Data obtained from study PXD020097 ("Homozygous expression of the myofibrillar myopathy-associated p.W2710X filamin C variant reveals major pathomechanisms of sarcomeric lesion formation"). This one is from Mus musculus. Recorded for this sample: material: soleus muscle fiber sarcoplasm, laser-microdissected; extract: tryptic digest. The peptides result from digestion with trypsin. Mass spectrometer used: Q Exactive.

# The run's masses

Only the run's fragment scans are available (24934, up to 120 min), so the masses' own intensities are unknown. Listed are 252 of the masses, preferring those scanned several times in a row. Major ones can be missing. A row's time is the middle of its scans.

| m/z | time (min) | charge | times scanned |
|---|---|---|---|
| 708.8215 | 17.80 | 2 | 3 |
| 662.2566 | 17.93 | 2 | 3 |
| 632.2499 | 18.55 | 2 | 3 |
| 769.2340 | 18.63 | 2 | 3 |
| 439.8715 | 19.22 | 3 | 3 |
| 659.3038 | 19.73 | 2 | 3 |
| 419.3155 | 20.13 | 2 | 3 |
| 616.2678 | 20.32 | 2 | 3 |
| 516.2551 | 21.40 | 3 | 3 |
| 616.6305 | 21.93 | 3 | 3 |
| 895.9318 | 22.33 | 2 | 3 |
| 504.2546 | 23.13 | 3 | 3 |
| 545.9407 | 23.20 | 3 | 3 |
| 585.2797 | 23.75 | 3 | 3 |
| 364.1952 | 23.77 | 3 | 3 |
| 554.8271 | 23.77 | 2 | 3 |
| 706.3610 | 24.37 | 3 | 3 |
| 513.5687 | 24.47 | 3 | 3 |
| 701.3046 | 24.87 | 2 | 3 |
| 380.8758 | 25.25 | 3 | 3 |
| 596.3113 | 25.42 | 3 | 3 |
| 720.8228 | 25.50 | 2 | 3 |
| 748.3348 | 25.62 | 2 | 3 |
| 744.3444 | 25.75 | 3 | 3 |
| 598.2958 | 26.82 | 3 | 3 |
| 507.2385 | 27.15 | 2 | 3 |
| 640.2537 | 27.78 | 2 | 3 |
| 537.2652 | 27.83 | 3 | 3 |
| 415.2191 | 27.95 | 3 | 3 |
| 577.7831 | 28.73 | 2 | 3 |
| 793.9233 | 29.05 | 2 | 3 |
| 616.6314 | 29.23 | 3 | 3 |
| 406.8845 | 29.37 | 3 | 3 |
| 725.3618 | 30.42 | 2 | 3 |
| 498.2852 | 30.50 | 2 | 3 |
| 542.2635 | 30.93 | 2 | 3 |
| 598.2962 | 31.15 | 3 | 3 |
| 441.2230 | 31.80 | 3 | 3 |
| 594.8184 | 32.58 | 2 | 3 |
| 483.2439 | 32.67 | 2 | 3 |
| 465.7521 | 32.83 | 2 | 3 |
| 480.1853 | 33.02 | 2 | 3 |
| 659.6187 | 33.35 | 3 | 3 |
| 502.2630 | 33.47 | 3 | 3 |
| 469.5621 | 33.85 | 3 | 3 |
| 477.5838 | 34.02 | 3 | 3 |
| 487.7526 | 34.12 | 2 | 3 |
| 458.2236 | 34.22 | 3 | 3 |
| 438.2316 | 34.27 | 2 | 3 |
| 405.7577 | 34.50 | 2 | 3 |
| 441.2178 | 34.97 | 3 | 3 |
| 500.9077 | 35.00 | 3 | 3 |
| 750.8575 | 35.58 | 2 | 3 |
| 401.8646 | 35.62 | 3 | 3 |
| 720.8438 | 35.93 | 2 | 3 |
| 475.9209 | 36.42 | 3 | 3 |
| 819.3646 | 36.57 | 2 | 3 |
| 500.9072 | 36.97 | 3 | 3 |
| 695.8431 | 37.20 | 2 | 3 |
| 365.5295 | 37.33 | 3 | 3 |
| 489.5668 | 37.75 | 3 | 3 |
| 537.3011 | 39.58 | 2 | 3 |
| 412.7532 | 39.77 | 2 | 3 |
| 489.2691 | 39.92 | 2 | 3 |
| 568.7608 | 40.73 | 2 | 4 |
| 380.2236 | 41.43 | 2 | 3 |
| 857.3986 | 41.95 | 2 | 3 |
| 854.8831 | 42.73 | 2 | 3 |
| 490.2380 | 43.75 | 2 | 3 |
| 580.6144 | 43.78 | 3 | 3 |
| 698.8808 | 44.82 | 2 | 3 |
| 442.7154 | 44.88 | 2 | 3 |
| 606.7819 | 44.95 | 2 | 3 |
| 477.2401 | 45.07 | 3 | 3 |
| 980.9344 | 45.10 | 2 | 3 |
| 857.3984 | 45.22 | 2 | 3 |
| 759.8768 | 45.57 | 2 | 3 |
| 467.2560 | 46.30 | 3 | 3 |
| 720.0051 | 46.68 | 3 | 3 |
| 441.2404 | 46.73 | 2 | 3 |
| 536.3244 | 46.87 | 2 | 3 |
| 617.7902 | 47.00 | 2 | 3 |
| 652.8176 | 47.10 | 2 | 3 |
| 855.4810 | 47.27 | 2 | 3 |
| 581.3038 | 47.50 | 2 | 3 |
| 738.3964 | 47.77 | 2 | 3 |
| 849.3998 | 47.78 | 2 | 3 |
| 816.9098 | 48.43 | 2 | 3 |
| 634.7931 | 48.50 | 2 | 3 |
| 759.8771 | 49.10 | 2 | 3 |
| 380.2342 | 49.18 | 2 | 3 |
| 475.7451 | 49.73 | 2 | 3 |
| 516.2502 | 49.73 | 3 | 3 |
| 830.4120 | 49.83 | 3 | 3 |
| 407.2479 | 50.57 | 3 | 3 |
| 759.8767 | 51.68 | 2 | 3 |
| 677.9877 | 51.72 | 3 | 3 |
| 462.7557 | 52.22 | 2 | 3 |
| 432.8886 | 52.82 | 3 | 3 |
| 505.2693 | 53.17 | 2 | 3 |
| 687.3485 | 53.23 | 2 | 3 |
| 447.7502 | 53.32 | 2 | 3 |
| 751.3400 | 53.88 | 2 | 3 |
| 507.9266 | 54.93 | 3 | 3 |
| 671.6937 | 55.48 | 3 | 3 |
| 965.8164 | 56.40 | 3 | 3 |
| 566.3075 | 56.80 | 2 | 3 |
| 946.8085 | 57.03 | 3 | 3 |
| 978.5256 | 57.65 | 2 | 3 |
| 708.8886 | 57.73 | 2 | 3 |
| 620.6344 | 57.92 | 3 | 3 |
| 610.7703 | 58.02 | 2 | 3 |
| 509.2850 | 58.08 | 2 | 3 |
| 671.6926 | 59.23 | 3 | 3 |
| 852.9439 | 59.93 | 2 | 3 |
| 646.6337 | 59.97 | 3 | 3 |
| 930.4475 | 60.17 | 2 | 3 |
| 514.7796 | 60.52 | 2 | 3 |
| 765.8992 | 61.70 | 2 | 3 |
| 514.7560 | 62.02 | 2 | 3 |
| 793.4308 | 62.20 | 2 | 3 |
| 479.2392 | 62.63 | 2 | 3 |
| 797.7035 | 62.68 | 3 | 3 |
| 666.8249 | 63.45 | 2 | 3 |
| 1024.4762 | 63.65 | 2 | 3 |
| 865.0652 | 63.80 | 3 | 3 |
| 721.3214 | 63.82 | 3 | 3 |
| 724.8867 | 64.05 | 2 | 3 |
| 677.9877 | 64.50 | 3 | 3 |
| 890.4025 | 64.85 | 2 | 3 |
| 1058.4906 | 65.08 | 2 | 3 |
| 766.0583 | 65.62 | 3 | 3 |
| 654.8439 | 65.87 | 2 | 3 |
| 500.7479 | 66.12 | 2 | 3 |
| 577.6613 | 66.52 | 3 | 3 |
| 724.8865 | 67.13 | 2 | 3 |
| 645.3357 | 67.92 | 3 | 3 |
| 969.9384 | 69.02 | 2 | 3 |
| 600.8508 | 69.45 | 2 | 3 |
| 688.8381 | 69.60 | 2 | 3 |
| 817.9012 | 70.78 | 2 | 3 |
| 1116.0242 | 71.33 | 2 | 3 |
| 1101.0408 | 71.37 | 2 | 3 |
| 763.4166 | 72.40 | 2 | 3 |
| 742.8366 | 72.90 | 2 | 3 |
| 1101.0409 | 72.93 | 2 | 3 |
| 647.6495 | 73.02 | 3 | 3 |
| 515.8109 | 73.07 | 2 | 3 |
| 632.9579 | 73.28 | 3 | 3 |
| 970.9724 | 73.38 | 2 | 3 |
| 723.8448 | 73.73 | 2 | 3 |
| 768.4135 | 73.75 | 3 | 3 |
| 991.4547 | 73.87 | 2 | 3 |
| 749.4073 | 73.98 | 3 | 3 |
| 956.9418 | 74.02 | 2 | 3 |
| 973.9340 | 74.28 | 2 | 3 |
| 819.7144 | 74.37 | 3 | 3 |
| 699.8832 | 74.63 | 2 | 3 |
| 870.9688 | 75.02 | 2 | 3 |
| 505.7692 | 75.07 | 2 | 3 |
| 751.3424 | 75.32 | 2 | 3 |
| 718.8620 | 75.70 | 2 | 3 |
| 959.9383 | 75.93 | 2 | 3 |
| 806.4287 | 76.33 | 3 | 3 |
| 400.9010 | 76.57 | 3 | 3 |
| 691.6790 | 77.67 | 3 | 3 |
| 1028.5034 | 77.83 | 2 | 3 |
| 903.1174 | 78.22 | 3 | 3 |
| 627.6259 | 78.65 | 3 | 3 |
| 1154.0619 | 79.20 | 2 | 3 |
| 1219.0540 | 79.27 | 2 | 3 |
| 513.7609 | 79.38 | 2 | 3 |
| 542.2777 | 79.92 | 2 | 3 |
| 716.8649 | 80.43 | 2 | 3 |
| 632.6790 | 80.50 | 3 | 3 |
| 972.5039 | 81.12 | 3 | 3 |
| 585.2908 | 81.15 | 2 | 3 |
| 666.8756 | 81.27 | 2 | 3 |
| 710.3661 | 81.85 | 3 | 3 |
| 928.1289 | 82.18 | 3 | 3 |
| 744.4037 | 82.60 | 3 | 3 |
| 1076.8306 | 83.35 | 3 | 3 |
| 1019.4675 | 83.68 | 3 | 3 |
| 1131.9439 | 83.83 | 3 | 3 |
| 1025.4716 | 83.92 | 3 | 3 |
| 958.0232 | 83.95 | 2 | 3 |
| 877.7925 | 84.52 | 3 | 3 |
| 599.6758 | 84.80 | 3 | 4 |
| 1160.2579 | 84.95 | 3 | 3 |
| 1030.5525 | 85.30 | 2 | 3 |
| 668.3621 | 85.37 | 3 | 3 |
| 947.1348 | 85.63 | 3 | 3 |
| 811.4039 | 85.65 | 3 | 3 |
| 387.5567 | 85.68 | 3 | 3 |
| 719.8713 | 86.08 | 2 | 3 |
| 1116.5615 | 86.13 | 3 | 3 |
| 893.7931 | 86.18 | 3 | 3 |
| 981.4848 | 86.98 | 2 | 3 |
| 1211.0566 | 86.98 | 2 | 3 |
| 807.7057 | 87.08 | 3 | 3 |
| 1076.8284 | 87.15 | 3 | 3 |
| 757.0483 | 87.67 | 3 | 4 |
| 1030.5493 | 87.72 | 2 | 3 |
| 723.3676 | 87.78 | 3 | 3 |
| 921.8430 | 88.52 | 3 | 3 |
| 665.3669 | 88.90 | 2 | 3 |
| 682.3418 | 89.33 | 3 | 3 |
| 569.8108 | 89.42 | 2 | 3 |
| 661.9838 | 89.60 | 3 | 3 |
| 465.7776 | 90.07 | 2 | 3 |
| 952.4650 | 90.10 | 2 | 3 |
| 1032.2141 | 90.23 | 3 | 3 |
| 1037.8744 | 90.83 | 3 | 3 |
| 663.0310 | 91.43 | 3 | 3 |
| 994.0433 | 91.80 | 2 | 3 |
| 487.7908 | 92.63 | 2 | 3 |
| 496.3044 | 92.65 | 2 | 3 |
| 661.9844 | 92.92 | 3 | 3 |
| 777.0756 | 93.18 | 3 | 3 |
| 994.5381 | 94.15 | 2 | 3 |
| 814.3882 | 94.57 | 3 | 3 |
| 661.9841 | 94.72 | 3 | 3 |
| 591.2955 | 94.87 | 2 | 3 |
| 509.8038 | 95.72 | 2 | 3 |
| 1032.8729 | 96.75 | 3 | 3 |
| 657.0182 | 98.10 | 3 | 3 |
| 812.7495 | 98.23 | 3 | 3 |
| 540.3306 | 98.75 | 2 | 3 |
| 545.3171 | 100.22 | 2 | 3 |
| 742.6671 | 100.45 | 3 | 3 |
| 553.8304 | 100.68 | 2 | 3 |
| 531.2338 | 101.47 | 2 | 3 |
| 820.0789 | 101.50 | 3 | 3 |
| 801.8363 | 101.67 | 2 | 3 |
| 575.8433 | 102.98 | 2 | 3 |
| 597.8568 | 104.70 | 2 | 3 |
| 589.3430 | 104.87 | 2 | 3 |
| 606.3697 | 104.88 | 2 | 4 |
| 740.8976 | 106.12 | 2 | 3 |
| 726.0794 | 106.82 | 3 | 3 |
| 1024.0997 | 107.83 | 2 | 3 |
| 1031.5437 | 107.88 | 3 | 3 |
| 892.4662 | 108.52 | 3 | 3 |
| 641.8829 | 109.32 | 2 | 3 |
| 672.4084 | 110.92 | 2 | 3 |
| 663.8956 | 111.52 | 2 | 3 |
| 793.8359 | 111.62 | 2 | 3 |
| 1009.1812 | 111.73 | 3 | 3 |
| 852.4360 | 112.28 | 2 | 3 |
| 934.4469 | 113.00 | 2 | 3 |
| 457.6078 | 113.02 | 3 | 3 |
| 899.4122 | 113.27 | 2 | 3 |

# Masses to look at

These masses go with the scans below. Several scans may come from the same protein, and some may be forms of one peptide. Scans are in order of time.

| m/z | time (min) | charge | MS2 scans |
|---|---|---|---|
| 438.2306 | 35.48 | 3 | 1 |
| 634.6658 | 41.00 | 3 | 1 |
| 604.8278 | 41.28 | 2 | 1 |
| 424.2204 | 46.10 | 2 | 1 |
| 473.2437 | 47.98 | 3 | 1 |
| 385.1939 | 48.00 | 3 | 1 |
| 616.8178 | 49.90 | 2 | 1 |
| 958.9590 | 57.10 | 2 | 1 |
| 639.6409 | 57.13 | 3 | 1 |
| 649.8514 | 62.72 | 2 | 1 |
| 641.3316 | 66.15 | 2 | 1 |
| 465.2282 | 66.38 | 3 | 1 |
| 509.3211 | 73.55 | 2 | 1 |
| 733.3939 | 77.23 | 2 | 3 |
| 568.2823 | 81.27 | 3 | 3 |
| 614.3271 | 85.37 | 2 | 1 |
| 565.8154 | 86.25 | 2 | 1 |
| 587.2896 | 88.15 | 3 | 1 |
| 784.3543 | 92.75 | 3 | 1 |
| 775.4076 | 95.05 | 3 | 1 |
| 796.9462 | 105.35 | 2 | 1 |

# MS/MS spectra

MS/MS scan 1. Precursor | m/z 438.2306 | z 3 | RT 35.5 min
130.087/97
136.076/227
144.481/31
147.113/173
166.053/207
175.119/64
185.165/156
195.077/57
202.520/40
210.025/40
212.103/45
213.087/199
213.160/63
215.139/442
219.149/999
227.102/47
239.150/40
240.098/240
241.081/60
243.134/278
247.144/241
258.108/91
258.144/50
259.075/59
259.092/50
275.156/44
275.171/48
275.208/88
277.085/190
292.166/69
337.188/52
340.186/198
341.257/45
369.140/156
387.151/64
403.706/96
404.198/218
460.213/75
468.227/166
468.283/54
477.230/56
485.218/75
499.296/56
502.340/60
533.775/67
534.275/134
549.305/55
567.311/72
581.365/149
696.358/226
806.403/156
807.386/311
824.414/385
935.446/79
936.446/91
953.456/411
Assignments:
m/z 130.087: y1-NH3
m/z 136.076: Imm-Y
m/z 147.113: y1
m/z 185.165: internal-VL-CO
m/z 213.160: internal-VL
m/z 215.139: internal-LE-CO
m/z 219.149: a2
m/z 240.098: internal-EQ-H2O
m/z 241.081: internal-EE-H2O
m/z 243.134: internal-LE
m/z 247.144: b2
m/z 258.108: internal-EQ
m/z 259.092: internal-EE
m/z 275.156: y4-H2O^2
m/z 275.208: y2
m/z 292.166: internal-YK
m/z 369.140: internal-EQE-H2O
m/z 387.151: internal-EQE
m/z 403.706: y6-H2O^2
m/z 404.198: y6-NH3^2
m/z 468.227: y7-H2O^2
m/z 477.230: y7^2
m/z 533.775: y8^2
m/z 549.305: y4-H2O
m/z 567.311: y4
m/z 696.358: y5
m/z 806.403: y6-H2O
m/z 807.386: y6-NH3
m/z 824.414: y6
m/z 935.446: y7-H2O
m/z 936.446: y7-H2O 13C
m/z 953.456: y7
Call: FVLEQEEYKK - 99%

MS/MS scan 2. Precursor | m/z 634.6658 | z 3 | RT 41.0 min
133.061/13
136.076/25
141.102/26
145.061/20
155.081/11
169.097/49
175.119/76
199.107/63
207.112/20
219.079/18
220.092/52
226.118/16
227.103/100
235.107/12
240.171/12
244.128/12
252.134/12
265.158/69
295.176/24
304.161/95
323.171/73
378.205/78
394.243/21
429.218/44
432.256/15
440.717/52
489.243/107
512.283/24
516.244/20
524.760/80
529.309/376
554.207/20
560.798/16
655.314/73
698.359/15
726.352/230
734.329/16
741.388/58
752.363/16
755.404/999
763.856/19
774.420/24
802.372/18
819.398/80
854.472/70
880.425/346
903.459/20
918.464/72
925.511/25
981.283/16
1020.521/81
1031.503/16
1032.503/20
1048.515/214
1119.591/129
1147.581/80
Assignments:
m/z 141.102: internal-AP-CO
m/z 155.081: internal-PG
m/z 169.097: internal-AP
m/z 175.119: y1
m/z 199.107: internal-PE-CO
m/z 226.118: internal-APG
m/z 227.103: internal-PE
m/z 252.134: internal-PGP
m/z 265.158: y5^2
m/z 323.171: internal-APGP
m/z 378.205: y7^2
m/z 429.218: b4
m/z 432.256: y4
m/z 440.717: b9^2
m/z 489.243: b10^2
m/z 512.283: y5-NH3
m/z 516.244: b11-NH3^2
m/z 524.760: b11^2
m/z 529.309: y5
m/z 655.314: b6
m/z 698.359: a7
m/z 726.352: b7
m/z 755.404: y7
m/z 854.472: y8
m/z 880.425: b9
m/z 925.511: y9
m/z 1020.521: a11
m/z 1048.515: b11
m/z 1119.591: a12
m/z 1147.581: b12
Call: NSARPEAPGPAVPEPASVR - 99%

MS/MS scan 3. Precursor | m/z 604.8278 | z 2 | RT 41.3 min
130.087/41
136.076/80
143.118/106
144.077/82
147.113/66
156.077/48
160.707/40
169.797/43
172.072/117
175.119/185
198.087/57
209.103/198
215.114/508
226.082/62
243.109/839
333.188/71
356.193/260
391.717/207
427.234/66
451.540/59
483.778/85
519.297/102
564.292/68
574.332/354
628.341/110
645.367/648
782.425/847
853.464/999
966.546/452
Assignments:
m/z 144.077: a1
m/z 172.072: b1
m/z 175.119: y1
m/z 209.103: internal-AH
m/z 215.114: a2
m/z 226.082: b2-NH3
m/z 243.109: b2
m/z 333.188: y3
m/z 356.193: b3
m/z 391.717: y7^2
m/z 427.234: b4
m/z 483.778: y9^2
m/z 519.297: y10^2
m/z 564.292: b5
m/z 574.332: y5
m/z 628.341: y6-NH3
m/z 645.367: y6
m/z 782.425: y7
m/z 853.464: y8
m/z 966.546: y9
Call: [Carbamidomethyl]-NALAHALQSAR - 85%

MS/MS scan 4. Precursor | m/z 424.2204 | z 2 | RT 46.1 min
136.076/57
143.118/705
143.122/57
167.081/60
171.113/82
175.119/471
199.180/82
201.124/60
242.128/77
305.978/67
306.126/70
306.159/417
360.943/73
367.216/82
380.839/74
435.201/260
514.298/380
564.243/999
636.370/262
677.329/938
Assignments:
m/z 143.118: a2
m/z 171.113: b2
m/z 175.119: y1
m/z 306.159: y2
m/z 435.201: y3
m/z 564.243: y4
m/z 677.329: y5
Call: GLLEEMR - 99%

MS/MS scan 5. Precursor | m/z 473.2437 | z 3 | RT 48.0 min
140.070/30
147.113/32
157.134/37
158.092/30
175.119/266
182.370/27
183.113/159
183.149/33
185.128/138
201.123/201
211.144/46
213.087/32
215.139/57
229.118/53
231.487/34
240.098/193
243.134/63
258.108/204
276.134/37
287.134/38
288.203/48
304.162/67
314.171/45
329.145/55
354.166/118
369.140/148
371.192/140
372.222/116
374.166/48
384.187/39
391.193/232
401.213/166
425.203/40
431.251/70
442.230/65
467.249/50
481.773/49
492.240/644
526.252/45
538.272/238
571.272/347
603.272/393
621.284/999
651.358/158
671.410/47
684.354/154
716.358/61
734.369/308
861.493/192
Assignments:
m/z 157.134: a2
m/z 158.092: y1-NH3
m/z 175.119: y1
m/z 185.128: b2
m/z 215.139: internal-EL-CO
m/z 240.098: internal-EQ-H2O
m/z 243.134: internal-EL
m/z 258.108: internal-EQ
m/z 287.134: y2-NH3
m/z 304.162: y2
m/z 314.171: b3
m/z 329.145: internal-AEQ
m/z 371.192: internal-QEL
m/z 374.166: y3-NH3
m/z 391.193: y3
m/z 425.203: b4-NH3
m/z 442.230: b4
m/z 492.240: y4
m/z 571.272: b5
m/z 603.272: y5-H2O
m/z 621.284: y5
m/z 684.354: b6
m/z 716.358: y6-H2O
m/z 734.369: y6
Call: LAEQELIETSER - 99%

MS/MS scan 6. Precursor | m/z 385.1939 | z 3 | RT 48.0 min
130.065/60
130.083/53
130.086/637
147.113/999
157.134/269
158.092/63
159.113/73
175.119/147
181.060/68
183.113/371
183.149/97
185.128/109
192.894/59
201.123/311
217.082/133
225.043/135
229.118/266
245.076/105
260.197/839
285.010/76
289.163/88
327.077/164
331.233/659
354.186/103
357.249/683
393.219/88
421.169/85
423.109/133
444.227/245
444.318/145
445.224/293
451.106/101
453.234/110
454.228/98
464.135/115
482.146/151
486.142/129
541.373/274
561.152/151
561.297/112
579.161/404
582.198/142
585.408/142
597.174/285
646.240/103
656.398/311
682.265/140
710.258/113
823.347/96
Assignments:
m/z 130.086: y1-NH3
m/z 147.113: y1
m/z 157.134: internal-LA-CO
m/z 185.128: internal-LA
m/z 201.123: a2
m/z 225.043: internal-E[Cation:Al]A
m/z 229.118: b2
m/z 260.197: y2
m/z 331.233: y3
m/z 444.318: y4
m/z 454.228: y8-H2O^2
m/z 482.146: internal-E[Cation:Al]AEQ
m/z 582.198: b5
m/z 682.265: a6
m/z 710.258: b6
m/z 823.347: b7
Call: LDEAEQLALK plus an aluminium ion in place of three protons (+23.958 Da), site not determined - 45%; alternatively LDEAEQIALK and an aluminium ion in place of three protons (+23.958 Da), position not fixed by the fragments - 45%

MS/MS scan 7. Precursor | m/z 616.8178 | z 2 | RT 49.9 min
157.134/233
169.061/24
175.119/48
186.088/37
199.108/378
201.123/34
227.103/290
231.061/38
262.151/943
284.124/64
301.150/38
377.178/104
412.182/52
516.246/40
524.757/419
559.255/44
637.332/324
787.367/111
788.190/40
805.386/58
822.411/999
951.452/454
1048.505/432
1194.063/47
Assignments:
m/z 157.134: a2
m/z 175.119: y1
m/z 186.088: internal-GQ
m/z 199.108: internal-PE-CO
m/z 227.103: internal-PE
m/z 262.151: y2
m/z 284.124: internal-PEG
m/z 377.178: y3
m/z 412.182: internal-PEGQ
m/z 516.246: y9-NH3^2
m/z 524.757: y9^2
m/z 559.255: internal-PEGQF
m/z 637.332: y5
m/z 805.386: y7-NH3
m/z 822.411: y7
m/z 951.452: y8
m/z 1048.505: y9
Call: AIPEGQFIDSR - 99%

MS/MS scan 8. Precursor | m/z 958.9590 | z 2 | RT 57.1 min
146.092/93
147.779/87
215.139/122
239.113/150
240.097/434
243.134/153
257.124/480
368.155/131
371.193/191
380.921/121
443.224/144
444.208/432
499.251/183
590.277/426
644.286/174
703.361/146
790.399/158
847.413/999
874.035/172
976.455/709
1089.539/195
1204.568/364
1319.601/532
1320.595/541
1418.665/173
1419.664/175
Assignments:
m/z 215.139: a2
m/z 243.134: b2
m/z 257.124: internal-QQ
m/z 371.193: b3
m/z 443.224: y3-H2O
m/z 444.208: y3-NH3
m/z 499.251: b4
m/z 590.277: y4
m/z 703.361: y5
m/z 790.399: y6
m/z 847.413: y7
m/z 976.455: y8
m/z 1089.539: y9
m/z 1204.568: y10
m/z 1319.601: y11
m/z 1320.595: y11 13C
m/z 1418.665: y12
m/z 1419.664: y12 13C
Call: LEQQVDDLEGSLEQE[Carbamidomethyl]K - 70%

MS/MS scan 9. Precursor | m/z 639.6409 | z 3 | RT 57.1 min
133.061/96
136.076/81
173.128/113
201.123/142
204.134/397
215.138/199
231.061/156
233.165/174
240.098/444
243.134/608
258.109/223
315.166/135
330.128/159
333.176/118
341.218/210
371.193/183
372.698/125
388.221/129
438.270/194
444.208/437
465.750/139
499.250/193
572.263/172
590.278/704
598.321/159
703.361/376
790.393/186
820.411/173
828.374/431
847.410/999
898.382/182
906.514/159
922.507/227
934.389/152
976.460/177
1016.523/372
Assignments:
m/z 173.128: internal-SL-CO
m/z 201.123: internal-SL
m/z 204.134: y1
m/z 215.138: a2
m/z 231.061: internal-DD
m/z 240.098: internal-EQ-H2O
m/z 243.134: b2
m/z 258.109: internal-EQ
m/z 315.166: y2-H2O
m/z 330.128: internal-VDD
m/z 333.176: y2
m/z 371.193: b3
m/z 444.208: y3-NH3
m/z 499.250: b4
m/z 572.263: y4-H2O
m/z 590.278: y4
m/z 598.321: b5
m/z 703.361: y5
m/z 790.393: y6
m/z 828.374: b7
m/z 847.410: y7
m/z 976.460: y8
Call: LEQQVDDLEGSLEQEK[Carbamidomethyl] - 45%; alternatively LEQQVDDLEGSLEQE[Carbamidomethyl]K - 25%

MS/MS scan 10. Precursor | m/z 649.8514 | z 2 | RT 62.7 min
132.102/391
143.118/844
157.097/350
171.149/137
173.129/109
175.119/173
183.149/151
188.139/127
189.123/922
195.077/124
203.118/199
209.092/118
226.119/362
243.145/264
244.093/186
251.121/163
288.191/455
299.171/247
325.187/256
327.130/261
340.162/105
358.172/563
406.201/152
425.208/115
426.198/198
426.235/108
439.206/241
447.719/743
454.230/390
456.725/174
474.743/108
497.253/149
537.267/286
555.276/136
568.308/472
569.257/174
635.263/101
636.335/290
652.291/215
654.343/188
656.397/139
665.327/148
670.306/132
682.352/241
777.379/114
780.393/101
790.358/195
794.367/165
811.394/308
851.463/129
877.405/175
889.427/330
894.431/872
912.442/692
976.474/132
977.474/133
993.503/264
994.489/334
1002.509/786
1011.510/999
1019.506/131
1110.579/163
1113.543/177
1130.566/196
Assignments:
m/z 132.102: y1
m/z 157.097: internal-VG
m/z 189.123: y2
m/z 226.119: b2-NH3
m/z 243.145: b2
m/z 244.093: internal-NE
m/z 288.191: y3
m/z 325.187: internal-PLN
m/z 340.162: b3-H2O
m/z 358.172: b3
m/z 406.201: b7^2
m/z 447.719: b8-H2O^2
m/z 454.230: internal-PLNE
m/z 456.725: b8^2
m/z 497.253: b9-H2O^2
m/z 555.276: internal-PLNET
m/z 568.308: b5
m/z 654.343: internal-PLNETV
m/z 665.327: b6-NH3
m/z 682.352: b6
m/z 794.367: b7-NH3
m/z 811.394: b7
m/z 894.431: b8-H2O
m/z 912.442: b8
m/z 993.503: b9-H2O
m/z 994.489: b9-NH3
m/z 1011.510: b9
m/z 1110.579: b10
Call: NKDPLNETVVGL - 99%

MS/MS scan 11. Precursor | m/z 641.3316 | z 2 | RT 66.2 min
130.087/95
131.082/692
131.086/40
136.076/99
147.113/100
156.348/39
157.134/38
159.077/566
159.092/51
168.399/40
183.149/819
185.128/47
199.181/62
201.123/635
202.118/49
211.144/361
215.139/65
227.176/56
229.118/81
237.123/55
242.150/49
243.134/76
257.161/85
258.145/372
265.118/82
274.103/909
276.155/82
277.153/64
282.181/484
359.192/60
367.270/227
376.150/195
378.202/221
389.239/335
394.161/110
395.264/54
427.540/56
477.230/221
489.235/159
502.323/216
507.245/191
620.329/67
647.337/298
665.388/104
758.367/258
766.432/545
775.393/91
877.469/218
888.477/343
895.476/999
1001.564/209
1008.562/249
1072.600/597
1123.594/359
Assignments:
m/z 130.087: y1-NH3
m/z 131.082: a2
m/z 136.076: Imm-Y
m/z 147.113: y1
m/z 159.077: b2
m/z 199.181: internal-LL-CO
m/z 201.123: internal-DI-CO
m/z 215.139: internal-IE-CO
m/z 227.176: internal-LL
m/z 229.118: internal-DI
m/z 237.123: internal-TY-CO
m/z 243.134: internal-IE
m/z 258.145: y2-H2O
m/z 265.118: internal-TY
m/z 274.103: b3
m/z 276.155: y2
m/z 277.153: internal-YL
m/z 376.150: internal-ETY-H2O
m/z 378.202: internal-TYL
m/z 389.239: y3
m/z 394.161: internal-ETY
m/z 502.323: y4
m/z 507.245: internal-IETY
m/z 665.388: y5
m/z 766.432: y6
m/z 877.469: y7-H2O
m/z 895.476: y7
m/z 1008.562: y8
m/z 1123.594: y9
Call: SADIETYLLEK - 99%

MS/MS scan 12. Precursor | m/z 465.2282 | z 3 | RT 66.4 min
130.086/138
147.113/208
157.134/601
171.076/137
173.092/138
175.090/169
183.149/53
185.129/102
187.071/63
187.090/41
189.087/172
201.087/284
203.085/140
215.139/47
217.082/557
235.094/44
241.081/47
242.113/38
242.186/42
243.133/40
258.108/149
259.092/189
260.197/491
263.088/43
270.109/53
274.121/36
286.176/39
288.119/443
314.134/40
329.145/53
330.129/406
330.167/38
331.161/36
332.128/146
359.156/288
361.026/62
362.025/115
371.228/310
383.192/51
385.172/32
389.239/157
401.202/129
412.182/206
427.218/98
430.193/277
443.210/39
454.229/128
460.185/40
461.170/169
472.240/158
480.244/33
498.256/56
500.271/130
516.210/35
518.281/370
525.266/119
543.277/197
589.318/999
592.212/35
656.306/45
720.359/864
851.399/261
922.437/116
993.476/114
Assignments:
m/z 130.086: y1-NH3
m/z 147.113: y1
m/z 157.134: a2
m/z 173.092: internal-AE-CO
m/z 175.090: internal-AM-CO
m/z 185.129: b2
m/z 187.071: internal-DA
m/z 189.087: internal-TD-CO
m/z 201.087: internal-AE
m/z 203.085: internal-AM
m/z 215.139: internal-IT
m/z 217.082: internal-TD
m/z 235.094: internal-MM-CO
m/z 241.081: internal-EE-H2O
m/z 242.186: y2-H2O
m/z 243.133: internal-EL
m/z 258.108: internal-DAA
m/z 259.092: internal-EE
m/z 260.197: y2
m/z 263.088: internal-MM
m/z 270.109: internal-TDA-H2O
m/z 274.121: internal-AAM
m/z 286.176: b3
m/z 288.119: internal-TDA
m/z 330.129: internal-AEE
m/z 330.167: internal-ITD
m/z 332.128: internal-MAE
m/z 359.156: internal-TDAA
m/z 371.228: y3-H2O
m/z 383.192: b4-H2O
m/z 389.239: y3
m/z 401.202: b4
m/z 443.210: internal-AEEL
m/z 454.229: b5-H2O
m/z 461.170: internal-MAEE
m/z 472.240: b5
m/z 500.271: y4-H2O
m/z 518.281: y4
m/z 525.266: b6-H2O
m/z 543.277: b6
m/z 589.318: y5
m/z 656.306: b7-H2O
m/z 720.359: y6
m/z 851.399: y7
m/z 922.437: y8
m/z 993.476: y9
Call: AITDAAMMAEELK - 99%

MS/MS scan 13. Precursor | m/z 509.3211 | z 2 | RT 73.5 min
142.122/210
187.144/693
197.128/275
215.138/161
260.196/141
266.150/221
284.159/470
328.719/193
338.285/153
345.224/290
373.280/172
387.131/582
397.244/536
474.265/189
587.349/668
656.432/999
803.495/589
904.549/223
Assignments:
m/z 187.144: a2
m/z 197.128: b2-H2O
m/z 215.138: b2
m/z 260.196: y2
m/z 266.150: internal-PSV-H2O
m/z 284.159: internal-PSV
m/z 328.719: y6^2
m/z 373.280: y3
m/z 397.244: internal-PSVI
m/z 656.432: y6
m/z 803.495: y7
m/z 904.549: y8
Call: ITFPSVILK - 99%

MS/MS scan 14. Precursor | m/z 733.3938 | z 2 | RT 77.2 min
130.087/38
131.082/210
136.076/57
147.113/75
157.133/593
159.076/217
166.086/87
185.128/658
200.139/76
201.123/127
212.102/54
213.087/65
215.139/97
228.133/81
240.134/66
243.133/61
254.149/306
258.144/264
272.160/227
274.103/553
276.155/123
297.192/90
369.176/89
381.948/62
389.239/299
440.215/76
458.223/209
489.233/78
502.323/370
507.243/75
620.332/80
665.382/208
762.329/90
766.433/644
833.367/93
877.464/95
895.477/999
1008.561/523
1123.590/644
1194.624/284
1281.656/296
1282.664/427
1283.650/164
Compared with scan 11, this peptide measures about 184.12 Da heavier. Recurring here: that scan's y2, y3, y4, y5, y6, y7, y8 and y9. Moved by the same mass: that scan's b3 to 458.223 (b5 here).
Assignments:
m/z 130.087: y1-NH3
m/z 131.082: internal-AS-CO
m/z 136.076: Imm-Y
m/z 147.113: y1
m/z 157.133: a2
m/z 159.076: internal-AS
m/z 185.128: b2
m/z 215.139: internal-IE-CO
m/z 243.133: internal-IE
m/z 254.149: b3-H2O
m/z 258.144: y2-H2O
m/z 272.160: b3
m/z 274.103: internal-SAD
m/z 276.155: y2
m/z 389.239: y3
m/z 440.215: b5-H2O
m/z 458.223: b5
m/z 502.323: y4
m/z 507.243: internal-IETY
m/z 665.382: y5
m/z 766.433: y6
m/z 877.464: y7-H2O
m/z 895.477: y7
m/z 1008.561: y8
m/z 1123.590: y9
m/z 1194.624: y10
m/z 1281.656: y11
m/z 1282.664: y11 13C
Call: LASADIETYLLEK - 99%

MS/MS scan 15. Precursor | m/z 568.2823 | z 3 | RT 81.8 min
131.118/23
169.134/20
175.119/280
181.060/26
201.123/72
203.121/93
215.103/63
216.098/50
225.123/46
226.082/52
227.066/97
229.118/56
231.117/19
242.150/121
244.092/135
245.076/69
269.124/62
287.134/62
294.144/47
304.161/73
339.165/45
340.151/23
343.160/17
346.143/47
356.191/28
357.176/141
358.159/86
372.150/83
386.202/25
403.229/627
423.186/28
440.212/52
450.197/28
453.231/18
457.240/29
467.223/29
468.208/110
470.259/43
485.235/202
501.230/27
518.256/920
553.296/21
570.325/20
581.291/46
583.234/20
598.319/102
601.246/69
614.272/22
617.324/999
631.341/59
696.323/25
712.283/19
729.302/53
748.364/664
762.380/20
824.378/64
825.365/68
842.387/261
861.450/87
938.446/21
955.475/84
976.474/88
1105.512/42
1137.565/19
Assignments:
m/z 175.119: y1
m/z 201.123: internal-DL-CO
m/z 203.121: internal-MV-CO
m/z 215.103: internal-VD
m/z 216.098: internal-NE-CO
m/z 225.123: b2-NH3
m/z 226.082: internal-NE-H2O
m/z 227.066: internal-ED-H2O
m/z 229.118: internal-DL
m/z 231.117: internal-MV
m/z 242.150: b2
m/z 244.092: internal-NE
m/z 245.076: internal-ED
m/z 287.134: y2-NH3
m/z 304.161: y2
m/z 339.165: b3-NH3
m/z 340.151: internal-IED-H2O
m/z 346.143: internal-MVD
m/z 356.191: b3
m/z 357.176: internal-NEI
m/z 358.159: internal-IED
m/z 372.150: internal-QNE
m/z 386.202: y3-NH3
m/z 403.229: y3
m/z 457.240: a4
m/z 467.223: b4-H2O
m/z 468.208: b4-NH3
m/z 485.235: b4
m/z 501.230: y4-NH3
m/z 518.256: y4
m/z 570.325: a5
m/z 581.291: b5-NH3
m/z 598.319: b5
m/z 617.324: y5
m/z 748.364: y6
m/z 824.378: b7-H2O
m/z 825.365: b7-NH3
m/z 842.387: b7
m/z 861.450: y7
m/z 938.446: b8-NH3
m/z 955.475: b8
m/z 976.474: y8
m/z 1105.512: y9
Call: LQNEIEDLMVDVER - 98%

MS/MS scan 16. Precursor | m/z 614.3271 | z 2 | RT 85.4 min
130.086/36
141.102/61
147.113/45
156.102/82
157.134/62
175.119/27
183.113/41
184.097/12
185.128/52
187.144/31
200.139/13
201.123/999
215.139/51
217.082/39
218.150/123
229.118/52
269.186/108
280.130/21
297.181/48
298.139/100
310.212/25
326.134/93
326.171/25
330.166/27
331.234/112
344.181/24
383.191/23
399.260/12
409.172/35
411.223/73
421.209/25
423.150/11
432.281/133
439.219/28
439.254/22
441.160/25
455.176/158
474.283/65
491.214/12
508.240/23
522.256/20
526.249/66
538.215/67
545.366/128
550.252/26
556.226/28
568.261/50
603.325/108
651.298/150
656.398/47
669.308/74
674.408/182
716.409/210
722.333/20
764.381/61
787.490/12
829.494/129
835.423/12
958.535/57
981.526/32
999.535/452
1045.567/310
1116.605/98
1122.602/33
Assignments:
m/z 130.086: y1-NH3
m/z 147.113: y1
m/z 157.134: internal-LA-CO
m/z 185.128: internal-LA
m/z 187.144: internal-LT-CO
m/z 200.139: y2-H2O
m/z 201.123: a2
m/z 215.139: internal-LT
m/z 218.150: y2
m/z 229.118: b2
m/z 298.139: a3
m/z 326.134: b3
m/z 326.171: internal-ELT-H2O
m/z 331.234: y3
m/z 344.181: internal-ELT
m/z 399.260: internal-LTLA
m/z 423.150: b4-H2O
m/z 432.281: y4
m/z 439.219: internal-ID[Dehydrated]DL
m/z 441.160: b4
m/z 455.176: internal-D[Dehydrated]DLE
m/z 545.366: y5
m/z 656.398: y6-H2O
m/z 674.408: y6
m/z 787.490: y7
m/z 981.526: y9-H2O
m/z 999.535: y9
Call: DID[Dehydrated]DLELTLAK - 75%; alternatively DIDD[Dehydrated]LELTLAK - 15%

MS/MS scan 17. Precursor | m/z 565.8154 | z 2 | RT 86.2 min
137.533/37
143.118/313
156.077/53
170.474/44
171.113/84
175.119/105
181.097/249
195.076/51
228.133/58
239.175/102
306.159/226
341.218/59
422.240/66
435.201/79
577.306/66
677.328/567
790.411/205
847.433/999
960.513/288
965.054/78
Against scan 4, the neutral mass is about 283.19 Da heavier. The peaks in common include that scan's b2, y1, y2, y3 and y5. Moved by the same mass: that scan's y4 to 847.433 (y7 here).
Assignments:
m/z 143.118: a2
m/z 171.113: b2
m/z 175.119: y1
m/z 306.159: y2
m/z 341.218: b4
m/z 435.201: y3
m/z 677.328: y5
m/z 790.411: y6
m/z 847.433: y7
m/z 960.513: y8
Call: GLLGLLEEMR - 99%

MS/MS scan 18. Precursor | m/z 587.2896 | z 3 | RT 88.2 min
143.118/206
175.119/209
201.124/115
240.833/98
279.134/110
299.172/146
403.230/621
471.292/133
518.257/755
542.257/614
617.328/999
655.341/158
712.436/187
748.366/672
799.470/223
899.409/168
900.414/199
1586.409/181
Compared with scan 15, the neutral mass is about 57.02 Da heavier. Shared peaks include that scan's y1, y3, y4, y5 and y6. Shifted by that mass: scan 15's b2 to 299.172, b4 to 542.257, b5 to 655.341, b7 to 899.409.
Assignments:
m/z 143.118: a1
m/z 175.119: y1
m/z 299.172: b2
m/z 403.230: y3
m/z 518.257: y4
m/z 542.257: b4
m/z 617.328: y5
m/z 655.341: b5
m/z 748.366: y6
m/z 899.409: b7
Call: [Carbamidomethyl]-LQNEIEDLMVDVER - 75%

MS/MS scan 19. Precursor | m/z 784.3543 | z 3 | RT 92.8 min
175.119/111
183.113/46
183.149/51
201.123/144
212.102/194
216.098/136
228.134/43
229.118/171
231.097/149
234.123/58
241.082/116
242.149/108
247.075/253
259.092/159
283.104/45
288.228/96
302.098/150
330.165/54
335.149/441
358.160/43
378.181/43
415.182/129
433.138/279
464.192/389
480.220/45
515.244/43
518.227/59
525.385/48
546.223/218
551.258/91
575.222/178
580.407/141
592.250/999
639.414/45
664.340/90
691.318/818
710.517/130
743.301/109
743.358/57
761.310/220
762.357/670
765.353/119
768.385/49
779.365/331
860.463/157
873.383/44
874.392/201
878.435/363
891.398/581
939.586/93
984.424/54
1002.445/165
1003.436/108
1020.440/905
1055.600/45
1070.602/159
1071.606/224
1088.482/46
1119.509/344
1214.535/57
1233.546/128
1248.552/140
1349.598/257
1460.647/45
Assignments:
m/z 175.119: y1
m/z 183.113: internal-LS-H2O
m/z 201.123: internal-LS
m/z 216.098: internal-SQ
m/z 228.134: internal-VQ
m/z 229.118: internal-DL
m/z 231.097: internal-TE
m/z 241.082: internal-EE-H2O
m/z 242.149: internal-QL
m/z 247.075: b2
m/z 259.092: internal-EE
m/z 302.098: internal-DAD
m/z 330.165: internal-TEV
m/z 335.149: y2
m/z 358.160: internal-EVE
m/z 415.182: internal-DADL
m/z 433.138: b4
m/z 464.192: y3
m/z 518.227: a5
m/z 546.223: b5
m/z 551.258: y9-H2O^2
m/z 575.222: y4-NH3
m/z 592.250: y4
m/z 691.318: y5
m/z 743.301: b7-H2O
m/z 761.310: b7
m/z 762.357: y6
m/z 873.383: y7-H2O
m/z 874.392: b8
m/z 891.398: y7
m/z 1020.440: y8
m/z 1119.509: y9
m/z 1214.535: b11-H2O
m/z 1248.552: y10
m/z 1349.598: y11
m/z 1460.647: b13
Call: MDADLSQLQTEVEEAVQEC[Carbamidomethyl]R - 99%

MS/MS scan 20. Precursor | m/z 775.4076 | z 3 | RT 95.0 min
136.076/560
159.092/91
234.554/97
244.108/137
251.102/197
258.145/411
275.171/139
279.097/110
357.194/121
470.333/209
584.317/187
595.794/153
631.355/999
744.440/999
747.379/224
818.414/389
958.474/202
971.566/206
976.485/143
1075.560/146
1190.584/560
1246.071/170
Assignments:
m/z 136.076: Imm-Y
m/z 159.092: Imm-W
m/z 244.108: internal-GW
m/z 251.102: internal-DY-CO
m/z 258.145: y2-NH3
m/z 275.171: y2
m/z 279.097: internal-DY
m/z 357.194: internal-LGW
m/z 584.317: b5
m/z 595.794: b11^2
m/z 631.355: y5
m/z 744.440: y6
m/z 747.379: b6
m/z 818.414: b7
m/z 958.474: b9-H2O
m/z 971.566: y8
m/z 976.485: b9
m/z 1075.560: b10
m/z 1190.584: b11
Call: FSLVHYAGTVDYNILGWLQK - 99%

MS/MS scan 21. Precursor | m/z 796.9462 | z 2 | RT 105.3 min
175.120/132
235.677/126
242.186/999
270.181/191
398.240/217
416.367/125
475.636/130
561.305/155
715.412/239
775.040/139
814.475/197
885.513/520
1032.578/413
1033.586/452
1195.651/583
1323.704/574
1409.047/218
Assignments:
m/z 175.120: y1
m/z 242.186: a2
m/z 270.181: b2
m/z 398.240: b3
m/z 561.305: b4
m/z 715.412: y7
m/z 814.475: y8
m/z 885.513: y9
m/z 1032.578: y10
m/z 1033.586: y10 13C
m/z 1195.651: y11
m/z 1323.704: y12
Call: [Carbamidomethyl]-VIQYFAVIAAIGDR - 60%

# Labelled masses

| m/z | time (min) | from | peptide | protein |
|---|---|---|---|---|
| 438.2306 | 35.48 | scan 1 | FVLEQEEYKK | Myh7 (or a close relative) |
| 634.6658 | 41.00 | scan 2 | NSARPEAPGPAVPEPASVR | Synpo2l |
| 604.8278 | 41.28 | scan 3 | [Carbamidomethyl]-NALAHALQSAR | Myh7 (or a close relative) |
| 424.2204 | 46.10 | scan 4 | GLLEEMR | Myh7 (or a close relative) |
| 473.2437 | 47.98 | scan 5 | LAEQELIETSER | Myh7 (or a close relative) |
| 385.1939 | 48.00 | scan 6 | LDEAEQLALK and an aluminium ion in place of three protons (+23.958 Da), position not fixed by the fragments (I or L uncertain) | Myh7 (or a close relative) |
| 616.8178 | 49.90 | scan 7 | AIPEGQFIDSR | Myh7 (or a close relative) |
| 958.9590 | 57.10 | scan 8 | LEQQVDDLEGSLEQE[Carbamidomethyl]K (uncertain) | Myh7 (or a close relative), if the peptide is right |
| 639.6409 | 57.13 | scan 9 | LEQQVDDLEGSLEQEK[Carbamidomethyl] (only a guess) | Myh7 (or a close relative), if the peptide is right |
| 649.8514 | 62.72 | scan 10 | NKDPLNETVVGL | Myh7 (or a close relative) |
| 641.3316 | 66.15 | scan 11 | SADIETYLLEK | Myh7 (or a close relative) |
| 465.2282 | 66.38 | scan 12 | AITDAAMMAEELK | Myh7 (or a close relative) |
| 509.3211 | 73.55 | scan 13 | ITFPSVILK | Ndufb3 |
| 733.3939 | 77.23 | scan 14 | LASADIETYLLEK | Myh7 (or a close relative) |
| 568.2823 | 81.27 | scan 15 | LQNEIEDLMVDVER | Myh7 (or a close relative) |
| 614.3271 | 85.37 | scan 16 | DID[Dehydrated]DLELTLAK (site uncertain) | Myh7 (or a close relative) |
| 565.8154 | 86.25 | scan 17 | GLLGLLEEMR | Myh7 (or a close relative) |
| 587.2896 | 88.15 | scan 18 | [Carbamidomethyl]-LQNEIEDLMVDVER (uncertain) | Myh7 (or a close relative), if the peptide is right |
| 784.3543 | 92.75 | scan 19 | MDADLSQLQTEVEEAVQEC[Carbamidomethyl]R | Myh7 |
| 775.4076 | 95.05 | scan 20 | FSLVHYAGTVDYNILGWLQK | Myh7 |
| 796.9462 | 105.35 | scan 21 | [Carbamidomethyl]-VIQYFAVIAAIGDR (uncertain) | Myh7, if the peptide is right |

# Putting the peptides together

- Scans 1, 3, 4, 5, 6, 7, 10, 11, 12, 14, 15, 16, 17, 19 and 20: 15 peptides of Myosin-7 (Myh7, Q91Z83). These scans cover residues 258-270, 494-503, 577-608, 729-739, 768-777, 953-963, 1327-1337, 1421-1434, 1701-1712, 1730-1749, 1758-1770 and 1797-1806 of its 1935 residues. 13 of the peptides could also come from a close relative. Scans 8, 9, 18 and 21 may belong here too.